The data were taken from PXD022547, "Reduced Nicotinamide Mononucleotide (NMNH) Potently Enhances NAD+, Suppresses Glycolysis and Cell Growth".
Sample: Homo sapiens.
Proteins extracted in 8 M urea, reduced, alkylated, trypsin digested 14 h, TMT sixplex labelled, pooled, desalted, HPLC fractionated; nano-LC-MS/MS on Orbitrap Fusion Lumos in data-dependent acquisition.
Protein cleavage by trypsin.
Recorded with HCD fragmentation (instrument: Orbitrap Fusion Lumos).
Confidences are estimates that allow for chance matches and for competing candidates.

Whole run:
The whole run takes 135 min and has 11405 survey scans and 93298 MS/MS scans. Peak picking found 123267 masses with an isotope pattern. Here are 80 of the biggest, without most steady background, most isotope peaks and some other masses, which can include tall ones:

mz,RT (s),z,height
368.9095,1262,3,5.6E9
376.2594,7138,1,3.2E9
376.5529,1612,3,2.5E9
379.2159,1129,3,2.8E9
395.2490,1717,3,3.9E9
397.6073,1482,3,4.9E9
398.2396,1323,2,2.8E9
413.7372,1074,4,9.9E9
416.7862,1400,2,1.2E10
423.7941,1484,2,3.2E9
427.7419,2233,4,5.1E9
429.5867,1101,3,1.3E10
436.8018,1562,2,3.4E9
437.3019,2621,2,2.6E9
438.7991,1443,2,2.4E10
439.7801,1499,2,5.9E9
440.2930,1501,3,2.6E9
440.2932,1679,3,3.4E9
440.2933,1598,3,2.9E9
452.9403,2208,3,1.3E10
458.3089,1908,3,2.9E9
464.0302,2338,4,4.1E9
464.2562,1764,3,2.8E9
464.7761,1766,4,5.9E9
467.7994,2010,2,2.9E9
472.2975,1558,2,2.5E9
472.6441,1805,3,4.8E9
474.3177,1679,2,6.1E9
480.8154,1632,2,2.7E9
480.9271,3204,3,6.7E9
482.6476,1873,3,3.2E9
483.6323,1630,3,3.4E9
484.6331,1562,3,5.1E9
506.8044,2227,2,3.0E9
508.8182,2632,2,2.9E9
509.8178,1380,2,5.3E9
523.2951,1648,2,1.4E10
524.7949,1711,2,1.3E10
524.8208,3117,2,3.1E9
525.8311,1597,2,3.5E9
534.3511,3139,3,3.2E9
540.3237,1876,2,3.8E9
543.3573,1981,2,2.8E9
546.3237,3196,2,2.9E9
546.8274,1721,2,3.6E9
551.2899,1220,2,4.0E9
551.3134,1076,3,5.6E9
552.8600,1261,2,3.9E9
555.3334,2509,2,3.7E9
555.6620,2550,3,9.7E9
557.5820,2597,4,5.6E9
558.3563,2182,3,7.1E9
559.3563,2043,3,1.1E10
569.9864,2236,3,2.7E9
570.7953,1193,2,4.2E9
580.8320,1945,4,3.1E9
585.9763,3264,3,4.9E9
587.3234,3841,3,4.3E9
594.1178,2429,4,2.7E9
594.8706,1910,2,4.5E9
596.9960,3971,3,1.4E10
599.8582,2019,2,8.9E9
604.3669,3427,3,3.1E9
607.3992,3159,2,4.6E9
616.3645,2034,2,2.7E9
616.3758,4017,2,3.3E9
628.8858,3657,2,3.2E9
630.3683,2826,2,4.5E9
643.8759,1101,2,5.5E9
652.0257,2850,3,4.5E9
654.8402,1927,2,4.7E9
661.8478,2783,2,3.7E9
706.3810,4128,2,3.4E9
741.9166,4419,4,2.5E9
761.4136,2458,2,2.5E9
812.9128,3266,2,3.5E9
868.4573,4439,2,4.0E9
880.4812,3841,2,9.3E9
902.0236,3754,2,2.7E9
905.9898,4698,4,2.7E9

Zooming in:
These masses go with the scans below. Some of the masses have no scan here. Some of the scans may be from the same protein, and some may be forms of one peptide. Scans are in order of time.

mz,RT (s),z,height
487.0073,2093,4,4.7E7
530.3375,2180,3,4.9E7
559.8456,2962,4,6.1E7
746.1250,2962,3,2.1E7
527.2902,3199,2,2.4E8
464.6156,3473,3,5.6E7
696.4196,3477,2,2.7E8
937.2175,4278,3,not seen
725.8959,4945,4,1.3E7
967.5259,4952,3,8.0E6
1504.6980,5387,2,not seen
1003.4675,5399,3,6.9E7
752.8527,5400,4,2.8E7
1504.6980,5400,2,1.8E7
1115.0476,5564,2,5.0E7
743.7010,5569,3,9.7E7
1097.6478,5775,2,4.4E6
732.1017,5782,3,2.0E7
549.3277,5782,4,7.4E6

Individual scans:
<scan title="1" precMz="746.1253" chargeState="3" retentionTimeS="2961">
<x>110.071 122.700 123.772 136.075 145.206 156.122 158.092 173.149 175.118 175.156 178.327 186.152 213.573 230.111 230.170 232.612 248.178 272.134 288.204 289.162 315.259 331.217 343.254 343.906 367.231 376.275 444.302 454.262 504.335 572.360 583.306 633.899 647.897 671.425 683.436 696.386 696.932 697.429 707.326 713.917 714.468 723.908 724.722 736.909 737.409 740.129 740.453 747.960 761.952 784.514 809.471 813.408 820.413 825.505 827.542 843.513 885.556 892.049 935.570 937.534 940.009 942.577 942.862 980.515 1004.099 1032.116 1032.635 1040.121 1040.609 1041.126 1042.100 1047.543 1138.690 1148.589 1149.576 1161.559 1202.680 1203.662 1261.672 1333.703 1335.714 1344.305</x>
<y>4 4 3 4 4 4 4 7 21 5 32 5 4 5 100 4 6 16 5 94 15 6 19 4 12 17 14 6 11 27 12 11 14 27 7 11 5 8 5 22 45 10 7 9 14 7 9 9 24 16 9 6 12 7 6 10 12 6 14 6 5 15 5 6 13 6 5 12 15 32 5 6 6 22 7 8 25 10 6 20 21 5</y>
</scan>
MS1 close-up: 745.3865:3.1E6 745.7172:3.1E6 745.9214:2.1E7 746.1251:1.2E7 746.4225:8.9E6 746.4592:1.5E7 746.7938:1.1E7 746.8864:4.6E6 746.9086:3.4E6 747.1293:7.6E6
Peptide matches:
- [+229.1629]-HSELLQK[+229.1629]VEPLQK[+229.1629]: near certain
Protein: Small ribosomal subunit protein bS1m (MRPS28, Q9Y2Q9)
Peak labels: imm(H) (110.071); tag ion (230.170); b1 (367.231); y1 (376.275); b2 (454.262); y2 (504.335); b3 (583.306); b7^2+ (647.897); b4 (696.386); b8^2+ (697.429); y4 (714.468); p-18^3+ (740.129); p-17^3+ (740.453); b9^2+ (761.952); b5 (809.471); y5-18 (825.505); y10^2+ (827.542); y5 (843.513); y11^2+ (892.049); y12^2+ (935.570); b6 (937.534); y6 (942.577)

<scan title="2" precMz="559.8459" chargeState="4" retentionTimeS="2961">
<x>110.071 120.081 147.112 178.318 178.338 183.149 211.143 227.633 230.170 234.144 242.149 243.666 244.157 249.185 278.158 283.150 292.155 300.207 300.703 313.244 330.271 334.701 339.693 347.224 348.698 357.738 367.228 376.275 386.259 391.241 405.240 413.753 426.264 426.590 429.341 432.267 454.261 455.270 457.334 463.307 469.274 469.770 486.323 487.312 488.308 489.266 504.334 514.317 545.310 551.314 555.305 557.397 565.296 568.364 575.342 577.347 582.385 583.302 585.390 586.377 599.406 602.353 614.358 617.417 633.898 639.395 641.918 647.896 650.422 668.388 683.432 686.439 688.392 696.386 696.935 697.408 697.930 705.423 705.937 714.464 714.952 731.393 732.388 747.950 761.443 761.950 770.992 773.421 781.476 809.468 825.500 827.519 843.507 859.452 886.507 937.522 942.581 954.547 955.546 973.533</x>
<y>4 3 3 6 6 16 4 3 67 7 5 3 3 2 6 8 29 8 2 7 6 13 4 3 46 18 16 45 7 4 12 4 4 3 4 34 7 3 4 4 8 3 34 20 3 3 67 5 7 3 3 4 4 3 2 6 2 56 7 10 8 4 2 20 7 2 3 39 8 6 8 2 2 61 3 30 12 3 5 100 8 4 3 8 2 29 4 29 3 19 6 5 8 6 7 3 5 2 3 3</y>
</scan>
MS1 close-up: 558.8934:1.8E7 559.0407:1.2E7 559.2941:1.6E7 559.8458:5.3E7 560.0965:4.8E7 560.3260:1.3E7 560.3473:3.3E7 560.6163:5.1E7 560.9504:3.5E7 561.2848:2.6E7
Same neutral mass as scan 1, in a different charge state and at about the same time. The peaks in common include that scan's b6, b7^2+, b9^2+, y1, y2, y4, y5 and y6.
Peptide matches:
- [+229.1629]-HSELLQK[+229.1629]VEPLQK[+229.1629]: near certain
Protein: Small ribosomal subunit protein bS1m (MRPS28, Q9Y2Q9)
Peak labels: imm(H) (110.071); internal-PL-28 (183.149); internal-PL (211.143); b2^2+ (227.633); tag ion (230.170); internal-LQ (242.149); y2-17^2+ (244.157); b3-18^2+ (283.150); b3^2+ (292.155); b4-18^2+ (339.693); b4^2+ (348.698); y4^2+ (357.738); b1 (367.228); y1 (376.275); b5^2+ (405.240); a2 (426.264); b7^3+ (432.267); b2 (454.261); internal-K[+229.1629]V (457.334); y2-18 (486.323); y2-17 (487.312); y2 (504.334); a3 (555.305); b3-18 (565.296); internal-K[+229.1629]VE-18 (568.364); b3 (583.302); internal-QK[+229.1629]V (585.390); internal-K[+229.1629]VE (586.377); y3-18 (599.406); y3 (617.417); b7^2+ (647.896); y7^2+ (650.422); a4 (668.388); internal-K[+229.1629]VEP (683.432); b4 (696.386); y8-17^2+ (705.937); y4 (714.464); b9^2+ (761.950); y9^2+ (770.992); a5 (781.476); b5 (809.468); y5-18 (825.500); y5 (843.507); b6 (937.522); y6 (942.581)

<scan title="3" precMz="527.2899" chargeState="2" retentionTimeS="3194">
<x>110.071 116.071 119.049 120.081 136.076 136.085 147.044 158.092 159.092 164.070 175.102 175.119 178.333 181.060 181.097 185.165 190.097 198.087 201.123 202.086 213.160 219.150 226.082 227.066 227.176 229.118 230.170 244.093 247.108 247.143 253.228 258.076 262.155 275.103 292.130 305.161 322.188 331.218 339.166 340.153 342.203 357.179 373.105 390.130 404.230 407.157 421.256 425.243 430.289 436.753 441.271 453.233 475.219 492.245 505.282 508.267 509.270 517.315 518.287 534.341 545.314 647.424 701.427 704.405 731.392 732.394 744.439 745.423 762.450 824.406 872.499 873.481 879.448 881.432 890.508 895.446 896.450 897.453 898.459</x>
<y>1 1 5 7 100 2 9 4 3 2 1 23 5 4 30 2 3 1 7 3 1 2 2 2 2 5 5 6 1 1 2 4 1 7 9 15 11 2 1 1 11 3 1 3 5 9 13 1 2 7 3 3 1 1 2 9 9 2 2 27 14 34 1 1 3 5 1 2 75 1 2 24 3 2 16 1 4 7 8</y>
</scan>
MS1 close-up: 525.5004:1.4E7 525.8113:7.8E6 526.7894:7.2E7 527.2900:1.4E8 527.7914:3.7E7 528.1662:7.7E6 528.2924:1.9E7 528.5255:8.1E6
Peptide matches: unknown

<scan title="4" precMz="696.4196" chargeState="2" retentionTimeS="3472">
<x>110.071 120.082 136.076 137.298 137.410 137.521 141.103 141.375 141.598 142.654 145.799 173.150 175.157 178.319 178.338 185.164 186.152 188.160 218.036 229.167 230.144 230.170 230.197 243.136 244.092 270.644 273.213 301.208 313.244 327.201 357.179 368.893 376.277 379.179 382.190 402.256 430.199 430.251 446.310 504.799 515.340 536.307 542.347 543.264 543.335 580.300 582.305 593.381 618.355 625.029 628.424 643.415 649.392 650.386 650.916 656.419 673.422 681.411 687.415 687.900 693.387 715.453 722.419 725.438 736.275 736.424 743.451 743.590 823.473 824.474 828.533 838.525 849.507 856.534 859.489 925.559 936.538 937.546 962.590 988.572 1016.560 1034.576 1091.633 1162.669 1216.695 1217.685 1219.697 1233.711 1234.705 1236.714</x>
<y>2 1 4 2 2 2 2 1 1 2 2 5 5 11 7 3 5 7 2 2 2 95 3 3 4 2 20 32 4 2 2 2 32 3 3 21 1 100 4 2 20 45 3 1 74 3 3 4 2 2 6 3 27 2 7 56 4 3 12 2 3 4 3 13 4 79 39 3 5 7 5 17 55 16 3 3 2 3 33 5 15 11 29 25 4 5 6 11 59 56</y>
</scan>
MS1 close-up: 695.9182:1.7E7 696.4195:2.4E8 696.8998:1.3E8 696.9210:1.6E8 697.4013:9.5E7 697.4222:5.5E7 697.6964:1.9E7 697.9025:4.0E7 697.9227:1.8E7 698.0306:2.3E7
Peptide matches:
- [+229.1629]-AEIISLC[+57.0215]K[+229.1629]: near certain
Protein: Serrate RNA effector molecule homolog (SRRT, Q9BXP5)
Peak labels: tag ion (230.170); internal-EI (243.136); a1 (273.213); b1 (301.208); y1 (376.277); a2 (402.256); b2 (430.251); a3 (515.340); y2 (536.307); b3 (543.335); a4 (628.424); y3 (649.392); b4 (656.419); p-18^2+ (687.415); a5 (715.453); b5-18 (725.438); y4 (736.424); b5 (743.451); b6-18 (838.525); y5 (849.507); b6 (856.534); y6 (962.590); a7 (988.572); b7 (1016.560); y7 (1091.633)

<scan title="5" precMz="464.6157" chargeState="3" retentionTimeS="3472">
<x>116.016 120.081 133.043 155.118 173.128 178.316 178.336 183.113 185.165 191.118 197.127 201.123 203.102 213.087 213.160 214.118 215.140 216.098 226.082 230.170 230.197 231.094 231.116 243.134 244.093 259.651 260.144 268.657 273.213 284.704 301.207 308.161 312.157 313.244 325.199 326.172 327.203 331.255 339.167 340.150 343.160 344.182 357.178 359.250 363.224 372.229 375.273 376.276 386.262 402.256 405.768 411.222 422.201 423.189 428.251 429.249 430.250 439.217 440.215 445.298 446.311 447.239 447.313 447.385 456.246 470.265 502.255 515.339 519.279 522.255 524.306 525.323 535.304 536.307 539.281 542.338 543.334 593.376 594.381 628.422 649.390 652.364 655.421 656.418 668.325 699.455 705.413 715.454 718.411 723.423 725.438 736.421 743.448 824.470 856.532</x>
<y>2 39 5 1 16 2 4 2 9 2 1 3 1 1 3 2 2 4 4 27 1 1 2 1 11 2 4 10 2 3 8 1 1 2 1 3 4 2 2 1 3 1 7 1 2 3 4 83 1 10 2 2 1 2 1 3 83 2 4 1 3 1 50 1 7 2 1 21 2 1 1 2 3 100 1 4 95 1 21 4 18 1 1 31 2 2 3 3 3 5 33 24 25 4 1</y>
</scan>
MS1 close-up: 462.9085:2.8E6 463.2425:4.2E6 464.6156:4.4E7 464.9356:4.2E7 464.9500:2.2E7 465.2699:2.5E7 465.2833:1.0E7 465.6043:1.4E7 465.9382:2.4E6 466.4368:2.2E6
The same neutral mass as scan 4, in a different charge state and at about the same time. The peaks in common include that scan's b3, b4, b5, b6, y1, y2, y3 and y4.
Peptide matches:
- [+229.1629]-AEIISLC[+57.0215]K[+229.1629]: near certain
Protein: Serrate RNA effector molecule homolog (SRRT, Q9BXP5)
Peak labels: imm(C(cam)) (133.043); internal-IS-28 (173.128); internal-IS-18 (183.113); internal-IS (201.123); internal-EI-28 (215.140); tag ion (230.170); internal-EI (243.134); y2-17^2+ (260.144); y2^2+ (268.657); a1 (273.213); b1 (301.207); y3^2+ (325.199); y1-17 (359.250); y1 (376.276); a2 (402.256); b2 (430.250); a3 (515.339); y2-17 (519.279); b3-18 (525.323); y2 (536.307); b3 (543.334); a4 (628.422); y3 (649.390); b4 (656.418); a5 (715.454); y4-18 (718.411); b5-18 (725.438); y4 (736.421); b5 (743.448); b6 (856.532)

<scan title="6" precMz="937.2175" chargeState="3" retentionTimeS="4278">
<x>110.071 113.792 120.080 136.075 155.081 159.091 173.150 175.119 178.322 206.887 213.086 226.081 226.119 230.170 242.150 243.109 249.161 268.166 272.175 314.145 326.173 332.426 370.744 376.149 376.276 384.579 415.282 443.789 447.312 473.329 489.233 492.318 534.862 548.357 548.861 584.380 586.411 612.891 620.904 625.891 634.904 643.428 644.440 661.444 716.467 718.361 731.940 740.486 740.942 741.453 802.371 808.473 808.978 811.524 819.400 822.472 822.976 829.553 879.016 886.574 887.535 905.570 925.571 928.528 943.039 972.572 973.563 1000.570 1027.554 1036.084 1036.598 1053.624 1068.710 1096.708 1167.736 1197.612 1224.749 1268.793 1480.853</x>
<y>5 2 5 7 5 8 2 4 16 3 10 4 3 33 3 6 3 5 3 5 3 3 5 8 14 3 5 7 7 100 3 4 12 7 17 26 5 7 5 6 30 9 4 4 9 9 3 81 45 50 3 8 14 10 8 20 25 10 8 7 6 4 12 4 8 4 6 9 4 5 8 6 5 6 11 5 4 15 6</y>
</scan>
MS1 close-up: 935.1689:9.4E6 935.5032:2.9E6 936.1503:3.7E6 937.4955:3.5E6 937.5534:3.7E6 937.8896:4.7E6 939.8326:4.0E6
Peptide matches:
- [+229.1629]-EK[+229.1629]IGPIATPDYIQNAPGLPK[+229.1629]: near certain
Protein: Acetyl-coenzyme A synthetase, cytoplasmic (ACSS2, Q9NR19)
Peak labels: imm(Y) (136.075); internal-GP (155.081); internal-PD (213.086); internal-APG (226.119); tag ion (230.170); internal-IQ (242.150); internal-QN (243.109); internal-IGP (268.166); internal-QNA (314.145); y5^2+ (370.744); internal-PDY (376.149); y1 (376.276); b3^2+ (415.282); b4^2+ (443.789); y2 (473.329); internal-PDYI (489.233); b5^2+ (492.318); b6^2+ (548.861); b7^2+ (584.380); y3 (586.411); b8-18^2+ (625.891); b8^2+ (634.904); y4 (643.428); b2 (716.467); b10-18^2+ (731.940); y5 (740.486); b10^2+ (740.942); y6 (811.524); b11^2+ (822.472); b11^2+ isotope (822.976); b3 (829.553); b12^2+ (879.016); b4 (886.574); y7 (925.571); b13^2+ (943.039); y8-17 (1036.598); y8 (1053.624); a6 (1068.710); b6 (1096.708); b7 (1167.736); b8 (1268.793); b10 (1480.853)

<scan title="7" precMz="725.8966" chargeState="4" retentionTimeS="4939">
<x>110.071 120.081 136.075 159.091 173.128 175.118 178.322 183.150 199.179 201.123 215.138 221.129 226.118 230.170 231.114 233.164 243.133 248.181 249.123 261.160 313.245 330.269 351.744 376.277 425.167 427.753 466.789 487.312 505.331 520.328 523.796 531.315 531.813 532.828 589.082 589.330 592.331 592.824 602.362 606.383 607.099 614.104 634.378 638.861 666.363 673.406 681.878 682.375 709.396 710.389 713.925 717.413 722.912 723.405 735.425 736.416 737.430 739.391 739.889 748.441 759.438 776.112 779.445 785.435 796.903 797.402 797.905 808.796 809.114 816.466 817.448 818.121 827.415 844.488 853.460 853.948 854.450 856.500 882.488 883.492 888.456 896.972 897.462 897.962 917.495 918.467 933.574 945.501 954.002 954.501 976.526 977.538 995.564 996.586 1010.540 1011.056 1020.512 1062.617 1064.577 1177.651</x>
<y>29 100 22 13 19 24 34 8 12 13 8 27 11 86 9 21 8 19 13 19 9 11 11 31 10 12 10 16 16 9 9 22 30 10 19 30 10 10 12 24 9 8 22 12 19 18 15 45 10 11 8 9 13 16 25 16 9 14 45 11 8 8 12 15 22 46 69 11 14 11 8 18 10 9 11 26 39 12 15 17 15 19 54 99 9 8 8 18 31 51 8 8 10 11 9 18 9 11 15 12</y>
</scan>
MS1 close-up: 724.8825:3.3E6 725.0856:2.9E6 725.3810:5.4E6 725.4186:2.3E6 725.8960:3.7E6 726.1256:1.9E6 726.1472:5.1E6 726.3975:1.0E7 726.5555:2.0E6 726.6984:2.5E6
Peptide matches:
- TFK[+229.1629]EFLLSLDDSVDETEAVK[+229.1629]R: near certain
Protein: Serrate RNA effector molecule homolog (SRRT, Q9BXP5)
Peak labels: imm(F) (120.081); y1 (175.118); a2 (221.129); tag ion (230.170); b2-18 (231.114); b2 (249.123); y4^2+ (351.744); y6^2+ (466.789); y7^2+ (531.315); b3 (606.383); internal-FK[+229.1629]E (634.378); y10^2+ (681.878); b4-18 (717.413); b4 (735.425); y11^2+ (739.391); y12^2+ (796.903); y13^2+ (853.460); b13-18^2+ (853.948); b13-17^2+ (854.450); b5 (882.488); b5 isotope (883.492); y14-17^2+ (888.456); y14^2+ (896.972); b6 (995.564)

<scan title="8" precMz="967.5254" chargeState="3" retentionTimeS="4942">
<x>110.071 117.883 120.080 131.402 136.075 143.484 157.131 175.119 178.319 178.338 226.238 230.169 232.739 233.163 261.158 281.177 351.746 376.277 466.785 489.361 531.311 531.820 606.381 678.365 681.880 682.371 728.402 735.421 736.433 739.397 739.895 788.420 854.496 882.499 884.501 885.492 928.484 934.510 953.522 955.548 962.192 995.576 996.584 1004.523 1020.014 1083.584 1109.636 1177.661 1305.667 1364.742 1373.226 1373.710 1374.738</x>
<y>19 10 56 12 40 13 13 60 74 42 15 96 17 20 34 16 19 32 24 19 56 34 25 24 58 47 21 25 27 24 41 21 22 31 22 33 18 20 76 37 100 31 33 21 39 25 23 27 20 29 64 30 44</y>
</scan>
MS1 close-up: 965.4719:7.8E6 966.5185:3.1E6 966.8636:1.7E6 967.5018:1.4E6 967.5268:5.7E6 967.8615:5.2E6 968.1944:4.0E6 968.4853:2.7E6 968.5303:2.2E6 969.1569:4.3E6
Same neutral mass as scan 7, in a different charge state and at about the same time. Shared peaks include scan 7's b5, b6, y1, y4^2+, y6^2+, y7^2+, y10^2+ and y11^2+.
Peptide matches:
- TFK[+229.1629]EFLLSLDDSVDETEAVK[+229.1629]R: near certain
Protein: Serrate RNA effector molecule homolog (SRRT, Q9BXP5)
Peak labels: imm(F) (120.080); y1 (175.119); tag ion (230.169); y4^2+ (351.746); y6^2+ (466.785); y7^2+ (531.311); b3 (606.381); y10^2+ (681.880); b4 (735.421); y11^2+ (739.397); y11^2+ isotope (739.895); a5 (854.496); b5 (882.499); b6 (995.576); b6 isotope (996.584); y17^2+ (1083.584); b8-18 (1177.661)

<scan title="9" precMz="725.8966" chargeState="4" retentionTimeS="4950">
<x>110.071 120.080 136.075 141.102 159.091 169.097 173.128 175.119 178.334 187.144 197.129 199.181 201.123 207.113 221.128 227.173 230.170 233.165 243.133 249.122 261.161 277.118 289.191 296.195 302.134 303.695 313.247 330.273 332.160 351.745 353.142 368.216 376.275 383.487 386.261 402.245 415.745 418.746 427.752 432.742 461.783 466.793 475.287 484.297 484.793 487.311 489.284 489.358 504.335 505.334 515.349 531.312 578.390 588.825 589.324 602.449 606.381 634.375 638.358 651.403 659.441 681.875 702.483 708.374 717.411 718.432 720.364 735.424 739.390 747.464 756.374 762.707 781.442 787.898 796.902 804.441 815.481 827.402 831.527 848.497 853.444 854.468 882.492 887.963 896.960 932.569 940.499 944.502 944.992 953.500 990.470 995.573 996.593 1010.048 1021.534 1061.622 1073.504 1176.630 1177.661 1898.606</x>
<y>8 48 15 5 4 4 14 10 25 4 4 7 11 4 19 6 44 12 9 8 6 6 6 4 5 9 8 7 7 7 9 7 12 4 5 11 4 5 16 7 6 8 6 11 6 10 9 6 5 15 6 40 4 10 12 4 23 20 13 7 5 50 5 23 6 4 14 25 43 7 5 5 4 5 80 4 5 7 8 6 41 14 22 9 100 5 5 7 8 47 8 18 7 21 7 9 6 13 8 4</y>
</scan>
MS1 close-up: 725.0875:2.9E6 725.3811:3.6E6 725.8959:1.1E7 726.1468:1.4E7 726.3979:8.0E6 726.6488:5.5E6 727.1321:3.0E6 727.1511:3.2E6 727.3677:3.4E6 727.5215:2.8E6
Same precursor as scan 7 and at about the same time. The peaks in common include scan 7's y4^2+, y6^2+, y7^2+, y10^2+, y11^2+, y12^2+, y13^2+ and y14^2+.
Peptide matches:
- TFK[+229.1629]EFLLSLDDSVDETEAVK[+229.1629]R: near certain
Protein: Serrate RNA effector molecule homolog (SRRT, Q9BXP5)
Peak labels: imm(F) (120.080); internal-LS-28 (173.128); y1 (175.119); internal-LL-28 (199.181); internal-LS (201.123); a2 (221.128); internal-LL (227.173); tag ion (230.170); internal-FL-28 (233.165); b2 (249.122); internal-FL (261.161); internal-EF (277.118); internal-DSV (302.134); b3^2+ (303.695); y4^2+ (351.745); b4^2+ (368.216); b5-18^2+ (432.742); y6^2+ (466.793); internal-K[+229.1629]E (487.311); b6-18^2+ (489.284); internal-FK[+229.1629] (505.334); y2-17 (515.349); y7^2+ (531.312); a3 (578.390); y8^2+ (588.825); y8^2+ isotope (589.324); b3 (606.381); internal-FK[+229.1629]E (634.375); y9^2+ (638.358); y10^2+ (681.875); y4 (702.483); b4-18 (717.411); b4 (735.424); y11^2+ (739.390); internal-K[+229.1629]EFL (747.464); internal-FK[+229.1629]EF (781.442); y12-18^2+ (787.898); y12^2+ (796.902); y5 (831.527); y13^2+ (853.444); b5 (882.492); y14-18^2+ (887.963); y14^2+ (896.960); y6 (932.569); y15-18^2+ (944.502); y15-17^2+ (944.992); y15^2+ (953.500); b6 (995.573); y16^2+ (1010.048); y7 (1061.622); y8 (1176.630)

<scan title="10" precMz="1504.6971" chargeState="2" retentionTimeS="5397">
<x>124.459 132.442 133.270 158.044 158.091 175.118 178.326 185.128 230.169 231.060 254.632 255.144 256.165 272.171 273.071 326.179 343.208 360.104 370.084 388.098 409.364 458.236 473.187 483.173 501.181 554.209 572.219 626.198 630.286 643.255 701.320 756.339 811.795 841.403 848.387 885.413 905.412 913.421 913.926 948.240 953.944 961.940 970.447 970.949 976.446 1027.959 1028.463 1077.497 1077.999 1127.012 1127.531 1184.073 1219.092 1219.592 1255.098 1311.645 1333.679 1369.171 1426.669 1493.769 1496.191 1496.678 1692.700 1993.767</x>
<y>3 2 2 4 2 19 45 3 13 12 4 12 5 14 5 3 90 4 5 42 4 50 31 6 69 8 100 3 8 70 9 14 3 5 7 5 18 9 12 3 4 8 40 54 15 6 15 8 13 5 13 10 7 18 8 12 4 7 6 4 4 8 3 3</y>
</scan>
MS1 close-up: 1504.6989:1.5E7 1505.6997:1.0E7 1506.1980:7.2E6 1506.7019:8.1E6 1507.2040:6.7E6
Peptide matches:
- [+42.0106]-DDDIAALVVDNGSGMC[+57.0215]K[+229.1629]AGFAGDDAPR: near certain
Protein: Actin, cytoplasmic 1 (ACTB, P60709)
Peak labels: b1 (158.044); y1-17 (158.091); y1 (175.118); internal-IA (185.128); tag ion (230.169); internal-DD (231.060); y2-17 (255.144); internal-IAA (256.165); y2 (272.171); b2 (273.071); y3-17 (326.179); y3 (343.208); a3 (360.104); b3-18 (370.084); b3 (388.098); y4 (458.236); a4 (473.187); b4-18 (483.173); b4 (501.181); b5-18 (554.209); b5 (572.219); y6 (630.286); b6 (643.255); y7 (701.320); b7 (756.339); y14^2+ (841.403); y8 (848.387); y9 (905.412); y16^2+ (913.421); y16^2+ isotope (913.926); y17-17^2+ (961.940); y17^2+ (970.447); y17^2+ isotope (970.949); y10 (976.446); y18^2+ (1027.959); y19^2+ (1077.497); y19^2+ isotope (1077.999); y22^2+ (1219.092); y22^2+ isotope (1219.592); p-17^2+ (1496.191)

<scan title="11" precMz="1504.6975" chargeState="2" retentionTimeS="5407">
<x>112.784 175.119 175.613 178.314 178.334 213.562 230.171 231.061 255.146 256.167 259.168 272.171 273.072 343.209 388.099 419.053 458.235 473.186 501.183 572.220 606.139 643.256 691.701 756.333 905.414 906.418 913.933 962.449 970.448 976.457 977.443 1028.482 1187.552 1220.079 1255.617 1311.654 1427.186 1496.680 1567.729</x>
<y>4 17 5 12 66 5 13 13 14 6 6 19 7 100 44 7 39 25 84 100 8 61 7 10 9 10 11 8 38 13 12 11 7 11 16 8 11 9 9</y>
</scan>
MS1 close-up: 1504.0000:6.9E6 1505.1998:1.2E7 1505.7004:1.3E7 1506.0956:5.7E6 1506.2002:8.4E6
The same precursor as scan 10 and at about the same time. Recurring here: that scan's b7, y1, y2, y3, y4, y9, y10 and y17^2+.
Peptide matches:
- [+42.0106]-DDDIAALVVDNGSGMC[+57.0215]K[+229.1629]AGFAGDDAPR: near certain
Protein: Actin, cytoplasmic 1 (ACTB, P60709)
Peak labels: y1 (175.119); tag ion (230.171); internal-DD (231.061); y2-17 (255.146); internal-IAA (256.167); y2 (272.171); b2 (273.072); y3 (343.209); b3 (388.099); y4 (458.235); a4 (473.186); b4 (501.183); b5 (572.220); b6 (643.256); b7 (756.333); y9 (905.414); y9 isotope (906.418); y17^2+ (970.448); y10 (976.457)

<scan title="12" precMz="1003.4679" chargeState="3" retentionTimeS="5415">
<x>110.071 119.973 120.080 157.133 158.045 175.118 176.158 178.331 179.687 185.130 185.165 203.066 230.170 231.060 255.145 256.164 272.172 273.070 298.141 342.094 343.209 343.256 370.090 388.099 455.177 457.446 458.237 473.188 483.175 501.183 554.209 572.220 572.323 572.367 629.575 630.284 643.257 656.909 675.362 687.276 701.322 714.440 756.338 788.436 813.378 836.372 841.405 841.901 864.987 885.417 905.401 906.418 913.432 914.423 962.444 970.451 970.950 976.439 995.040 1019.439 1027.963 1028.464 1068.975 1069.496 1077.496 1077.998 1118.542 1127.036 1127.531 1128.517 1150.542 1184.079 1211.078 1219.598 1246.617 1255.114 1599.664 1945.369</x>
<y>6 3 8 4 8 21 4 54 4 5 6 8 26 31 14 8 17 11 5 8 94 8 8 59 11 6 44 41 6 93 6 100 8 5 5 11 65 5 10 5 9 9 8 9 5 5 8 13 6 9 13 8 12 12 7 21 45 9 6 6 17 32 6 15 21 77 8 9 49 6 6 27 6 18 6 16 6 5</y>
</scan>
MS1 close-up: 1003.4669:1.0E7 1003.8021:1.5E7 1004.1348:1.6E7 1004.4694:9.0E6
The same neutral mass as scan 11, in a different charge state and at about the same time. Shared peaks include that scan's b7, y1, y2, y3, y4, y9, y10 and y17^2+.
Peptide matches:
- [+42.0106]-DDDIAALVVDNGSGMC[+57.0215]K[+229.1629]AGFAGDDAPR: near certain
Protein: Actin, cytoplasmic 1 (ACTB, P60709)
Peak labels: imm(F) (120.080); internal-IA-28 (157.133); b1 (158.045); y1 (175.118); internal-IA (185.130); internal-DD-28 (203.066); tag ion (230.170); internal-DD (231.060); y2-17 (255.145); internal-IAA (256.164); y2 (272.172); b2 (273.070); y3 (343.209); b3-18 (370.090); b3 (388.099); y4 (458.237); a4 (473.188); b4-18 (483.175); b4 (501.183); b5-18 (554.209); b5 (572.220); y6 (630.284); b6 (643.257); y7 (701.322); b7 (756.338); y14^2+ (841.405); y14^2+ isotope (841.901); y9 (905.401); y16^2+ (913.432); y17^2+ (970.451); y17^2+ isotope (970.950); y10 (976.439); y18-17^2+ (1019.439); y18^2+ (1027.963); y18^2+ isotope (1028.464); y19-17^2+ (1068.975); b10 (1069.496); y19^2+ (1077.496); y20^2+ (1127.036)

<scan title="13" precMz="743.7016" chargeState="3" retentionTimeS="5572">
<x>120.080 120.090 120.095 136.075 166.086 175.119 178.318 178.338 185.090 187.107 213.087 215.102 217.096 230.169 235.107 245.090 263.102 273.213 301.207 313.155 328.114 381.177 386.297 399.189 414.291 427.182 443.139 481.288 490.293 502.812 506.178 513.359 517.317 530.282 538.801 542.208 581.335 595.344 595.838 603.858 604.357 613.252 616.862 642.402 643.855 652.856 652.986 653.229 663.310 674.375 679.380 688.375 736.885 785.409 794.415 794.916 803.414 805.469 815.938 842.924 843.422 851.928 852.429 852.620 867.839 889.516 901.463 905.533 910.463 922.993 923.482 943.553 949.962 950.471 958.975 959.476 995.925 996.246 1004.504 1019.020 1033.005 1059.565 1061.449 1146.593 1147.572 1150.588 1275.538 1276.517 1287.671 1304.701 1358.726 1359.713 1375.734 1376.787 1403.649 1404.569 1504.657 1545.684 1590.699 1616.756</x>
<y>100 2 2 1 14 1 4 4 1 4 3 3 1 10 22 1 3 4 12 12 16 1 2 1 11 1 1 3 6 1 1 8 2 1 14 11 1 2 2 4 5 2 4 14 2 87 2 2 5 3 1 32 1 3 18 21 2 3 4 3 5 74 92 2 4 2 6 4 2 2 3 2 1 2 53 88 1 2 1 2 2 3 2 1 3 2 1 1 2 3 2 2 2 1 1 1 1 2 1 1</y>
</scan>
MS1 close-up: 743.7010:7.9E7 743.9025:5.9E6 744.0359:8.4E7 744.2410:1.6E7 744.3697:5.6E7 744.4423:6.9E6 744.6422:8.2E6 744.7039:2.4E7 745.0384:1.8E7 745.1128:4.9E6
Peptide matches:
- [+229.1629]-AIVEYRDLDAPDDVDFF: near certain
Protein: Serrate RNA effector molecule homolog (SRRT, Q9BXP5)
Peak labels: imm(F) (120.080); imm(Y) (136.075); y1 (166.086); internal-PD-28 (185.090); internal-DV-28 (187.107); internal-PD (213.087); internal-DV (215.102); tag ion (230.169); internal-DF-28 (235.107); internal-DF (263.102); a1 (273.213); b1 (301.207); y2 (313.155); internal-PDD (328.114); a2 (386.297); b2 (414.291); internal-PDDV (427.182); b6^2+ (481.288); b3 (513.359); b7-17^2+ (530.282); b7^2+ (538.801); internal-PDDVD (542.208); b8^2+ (595.344); b4 (642.402); b9-18^2+ (643.855); b9^2+ (652.856); b10^2+ (688.375); b12-18^2+ (785.409); b12^2+ (794.415); b12^2+ isotope (794.916); b5 (805.469); b13-18^2+ (842.924); b13-17^2+ (843.422); b13^2+ (851.928); b13^2+ isotope (852.429); b14^2+ (901.463); b6-18 (943.553); b15-18^2+ (949.962); b15-18^2+ isotope (950.471); b15^2+ (958.975); b15^2+ isotope (959.476); b7-17 (1059.565); b9-17 (1287.671); b9 (1304.701); b10-17 (1358.726); b10 (1375.734)

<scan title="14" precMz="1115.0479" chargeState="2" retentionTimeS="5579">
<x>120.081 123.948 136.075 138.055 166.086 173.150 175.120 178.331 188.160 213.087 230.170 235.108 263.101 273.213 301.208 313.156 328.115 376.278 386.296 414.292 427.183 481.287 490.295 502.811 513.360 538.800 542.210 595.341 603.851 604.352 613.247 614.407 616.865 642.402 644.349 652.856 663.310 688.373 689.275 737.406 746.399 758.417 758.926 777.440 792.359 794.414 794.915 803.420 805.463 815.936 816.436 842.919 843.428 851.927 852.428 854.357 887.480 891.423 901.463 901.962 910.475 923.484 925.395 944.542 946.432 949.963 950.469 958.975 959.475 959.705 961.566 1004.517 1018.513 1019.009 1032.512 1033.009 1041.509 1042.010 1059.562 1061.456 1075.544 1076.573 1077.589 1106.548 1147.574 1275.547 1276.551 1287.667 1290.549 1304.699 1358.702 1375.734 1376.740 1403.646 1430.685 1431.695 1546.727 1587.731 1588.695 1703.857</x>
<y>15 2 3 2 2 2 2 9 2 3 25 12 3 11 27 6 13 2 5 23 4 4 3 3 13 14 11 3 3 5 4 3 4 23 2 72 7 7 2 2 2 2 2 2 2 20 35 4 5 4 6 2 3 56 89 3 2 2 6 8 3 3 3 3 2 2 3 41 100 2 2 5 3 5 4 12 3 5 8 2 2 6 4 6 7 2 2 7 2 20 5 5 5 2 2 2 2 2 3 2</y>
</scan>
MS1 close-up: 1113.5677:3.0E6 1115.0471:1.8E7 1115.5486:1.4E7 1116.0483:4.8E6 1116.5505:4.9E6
Same neutral mass as scan 13, at another charge and at about the same time. The peaks in common include scan 13's b10, b10^2+, b12^2+, b13^2+, b14^2+, b15^2+, y1 and y2.
Peptide matches:
- [+229.1629]-AIVEYRDLDAPDDVDFF: near certain
Protein: Serrate RNA effector molecule homolog (SRRT, Q9BXP5)
Peak labels: imm(F) (120.081); imm(Y) (136.075); y1 (166.086); internal-PD (213.087); tag ion (230.170); internal-DF-28 (235.108); internal-DF (263.101); a1 (273.213); b1 (301.208); y2 (313.156); internal-PDD (328.115); a2 (386.296); b2 (414.292); internal-PDDV (427.183); b3 (513.360); internal-PDDVD (542.210); b8^2+ (595.341); a4 (614.407); b4 (642.402); b9-17^2+ (644.349); b9^2+ (652.856); b10^2+ (688.373); internal-PDDVDF (689.275); b12^2+ (794.414); b12^2+ isotope (794.915); b5 (805.463); b13-18^2+ (842.919); b13-18^2+ isotope (843.428); b13^2+ (851.927); b13^2+ isotope (852.428); y7 (854.357); b14^2+ (901.463); b14^2+ isotope (901.962); y8 (925.395); b6-17 (944.542); b15-18^2+ (949.963); b15-17^2+ (950.469); b15^2+ (958.975); b6 (961.566); b16^2+ (1032.512); b7-17 (1059.562); b9-17 (1287.667); b9 (1304.699); b10-17 (1358.702); b10 (1375.734); b10 isotope (1376.740)

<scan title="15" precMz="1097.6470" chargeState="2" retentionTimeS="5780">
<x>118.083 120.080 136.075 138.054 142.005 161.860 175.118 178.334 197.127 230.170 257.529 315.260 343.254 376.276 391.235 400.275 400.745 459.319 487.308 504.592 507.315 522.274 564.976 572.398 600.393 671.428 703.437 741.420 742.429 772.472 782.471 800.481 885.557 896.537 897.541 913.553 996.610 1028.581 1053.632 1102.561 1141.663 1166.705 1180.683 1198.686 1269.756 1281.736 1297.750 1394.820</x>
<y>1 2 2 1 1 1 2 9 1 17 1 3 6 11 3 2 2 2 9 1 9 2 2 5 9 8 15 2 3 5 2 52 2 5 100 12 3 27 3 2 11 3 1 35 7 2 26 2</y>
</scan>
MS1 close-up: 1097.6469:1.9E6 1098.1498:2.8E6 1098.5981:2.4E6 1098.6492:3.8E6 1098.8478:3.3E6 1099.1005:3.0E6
Peptide matches:
- [+229.1629]-LGSIAEIDLGVPPPVMK[+229.1629]: near certain
Protein: Serrate RNA effector molecule homolog (SRRT, Q9BXP5)
Peak labels: internal-VP (197.127); tag ion (230.170); a1 (315.260); b1 (343.254); y1 (376.276); internal-VPPP (391.235); b2 (400.275); b3 (487.308); y2 (507.315); internal-PPPVM (522.274); a4 (572.398); b4 (600.393); b5 (671.428); y4 (703.437); a7 (885.557); y6 (897.541); b7 (913.553); y7 (996.610); b8 (1028.581); y8 (1053.632); b9 (1141.663); y9 (1166.705); b10-18 (1180.683); b10 (1198.686); a11 (1269.756); y10 (1281.736); b11 (1297.750); b12 (1394.820)

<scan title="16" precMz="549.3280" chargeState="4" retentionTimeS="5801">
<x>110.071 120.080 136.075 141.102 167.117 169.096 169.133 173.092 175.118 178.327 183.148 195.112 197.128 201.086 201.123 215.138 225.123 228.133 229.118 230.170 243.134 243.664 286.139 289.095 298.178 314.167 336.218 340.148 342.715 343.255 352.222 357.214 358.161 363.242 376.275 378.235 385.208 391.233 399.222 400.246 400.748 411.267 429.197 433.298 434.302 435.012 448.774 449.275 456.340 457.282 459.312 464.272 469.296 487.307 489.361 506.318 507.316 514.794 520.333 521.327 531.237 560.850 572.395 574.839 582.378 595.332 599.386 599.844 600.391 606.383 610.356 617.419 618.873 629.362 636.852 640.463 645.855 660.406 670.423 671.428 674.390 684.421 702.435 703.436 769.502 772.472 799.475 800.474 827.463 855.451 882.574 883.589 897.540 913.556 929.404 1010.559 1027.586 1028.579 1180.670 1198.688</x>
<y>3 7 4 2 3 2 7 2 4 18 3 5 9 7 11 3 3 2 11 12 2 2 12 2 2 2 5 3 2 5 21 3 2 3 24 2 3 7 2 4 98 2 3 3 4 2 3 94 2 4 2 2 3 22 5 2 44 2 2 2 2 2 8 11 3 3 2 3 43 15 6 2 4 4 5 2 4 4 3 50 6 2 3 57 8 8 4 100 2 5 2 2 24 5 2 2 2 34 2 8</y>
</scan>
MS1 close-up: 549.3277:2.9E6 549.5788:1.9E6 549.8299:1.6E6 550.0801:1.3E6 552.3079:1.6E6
The same neutral mass as scan 15, in a different charge state and at about the same time. Shared peaks include scan 15's b5, b7, b8, b10, y1, y2, y4 and y6.
Peptide matches:
- [+229.1629]-LGSIAEIDLGVPPPVMK[+229.1629]: near certain
Protein: Serrate RNA effector molecule homolog (SRRT, Q9BXP5)
Peak labels: internal-PP-28 (167.117); internal-VP-28 (169.133); internal-AE-28 (173.092); internal-PP (195.112); internal-VP (197.128); internal-AE (201.086); internal-SI (201.123); internal-EI-28 (215.138); internal-EI-18 (225.123); internal-ID (229.118); tag ion (230.170); internal-EI (243.134); internal-DLG (286.139); internal-EID-18 (340.148); b1 (343.255); y4^2+ (352.222); internal-EID (358.161); y1 (376.275); internal-DLGV (385.208); internal-VPPP (391.233); internal-IDLG (399.222); y5^2+ (400.748); internal-AEID (429.197); y6^2+ (449.275); a3 (459.312); b3-18 (469.296); b3 (487.307); y2 (507.316); a4 (572.395); b4-18 (582.378); b4 (600.391); y3 (606.383); b5 (671.428); y4 (703.436); a6 (772.472); b6 (800.474); y6 (897.540); b7 (913.556); b8 (1028.579); b10-18 (1180.670); b10 (1198.688)

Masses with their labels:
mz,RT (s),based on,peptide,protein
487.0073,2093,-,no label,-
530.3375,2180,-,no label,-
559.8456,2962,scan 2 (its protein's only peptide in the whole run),[+229.1629]-HSELLQK[+229.1629]VEPLQK[+229.1629],MRPS28 (rests on one peptide)
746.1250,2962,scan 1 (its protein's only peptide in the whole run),[+229.1629]-HSELLQK[+229.1629]VEPLQK[+229.1629],MRPS28 (rests on one peptide)
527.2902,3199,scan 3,no label,-
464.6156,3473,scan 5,[+229.1629]-AEIISLC[+57.0215]K[+229.1629],SRRT
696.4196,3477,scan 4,[+229.1629]-AEIISLC[+57.0215]K[+229.1629],SRRT
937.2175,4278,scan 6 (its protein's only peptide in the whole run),[+229.1629]-EK[+229.1629]IGPIATPDYIQNAPGLPK[+229.1629],ACSS2 (rests on one peptide)
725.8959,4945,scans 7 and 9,TFK[+229.1629]EFLLSLDDSVDETEAVK[+229.1629]R,SRRT
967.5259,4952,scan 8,TFK[+229.1629]EFLLSLDDSVDETEAVK[+229.1629]R,SRRT
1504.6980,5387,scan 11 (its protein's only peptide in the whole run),[+42.0106]-DDDIAALVVDNGSGMC[+57.0215]K[+229.1629]AGFAGDDAPR,ACTB (rests on one peptide)
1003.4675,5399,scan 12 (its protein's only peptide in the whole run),[+42.0106]-DDDIAALVVDNGSGMC[+57.0215]K[+229.1629]AGFAGDDAPR,ACTB (rests on one peptide)
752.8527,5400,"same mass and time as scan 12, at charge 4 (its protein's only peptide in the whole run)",[+42.0106]-DDDIAALVVDNGSGMC[+57.0215]K[+229.1629]AGFAGDDAPR,ACTB (rests on one peptide)
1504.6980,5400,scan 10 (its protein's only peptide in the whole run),[+42.0106]-DDDIAALVVDNGSGMC[+57.0215]K[+229.1629]AGFAGDDAPR,ACTB (rests on one peptide)
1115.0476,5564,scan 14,[+229.1629]-AIVEYRDLDAPDDVDFF,SRRT
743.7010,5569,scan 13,[+229.1629]-AIVEYRDLDAPDDVDFF,SRRT
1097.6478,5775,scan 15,[+229.1629]-LGSIAEIDLGVPPPVMK[+229.1629],SRRT
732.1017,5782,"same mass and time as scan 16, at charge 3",[+229.1629]-LGSIAEIDLGVPPPVMK[+229.1629],SRRT
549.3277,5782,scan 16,[+229.1629]-LGSIAEIDLGVPPPVMK[+229.1629],SRRT

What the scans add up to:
- Scans 4, 5, 7, 8, 9, 13, 14, 15 and 16: 4 peptides of Serrate RNA effector molecule homolog (SRRT, Q9BXP5). These scans cover residues 134-171, 435-442 and 860-876 of its 876 residues.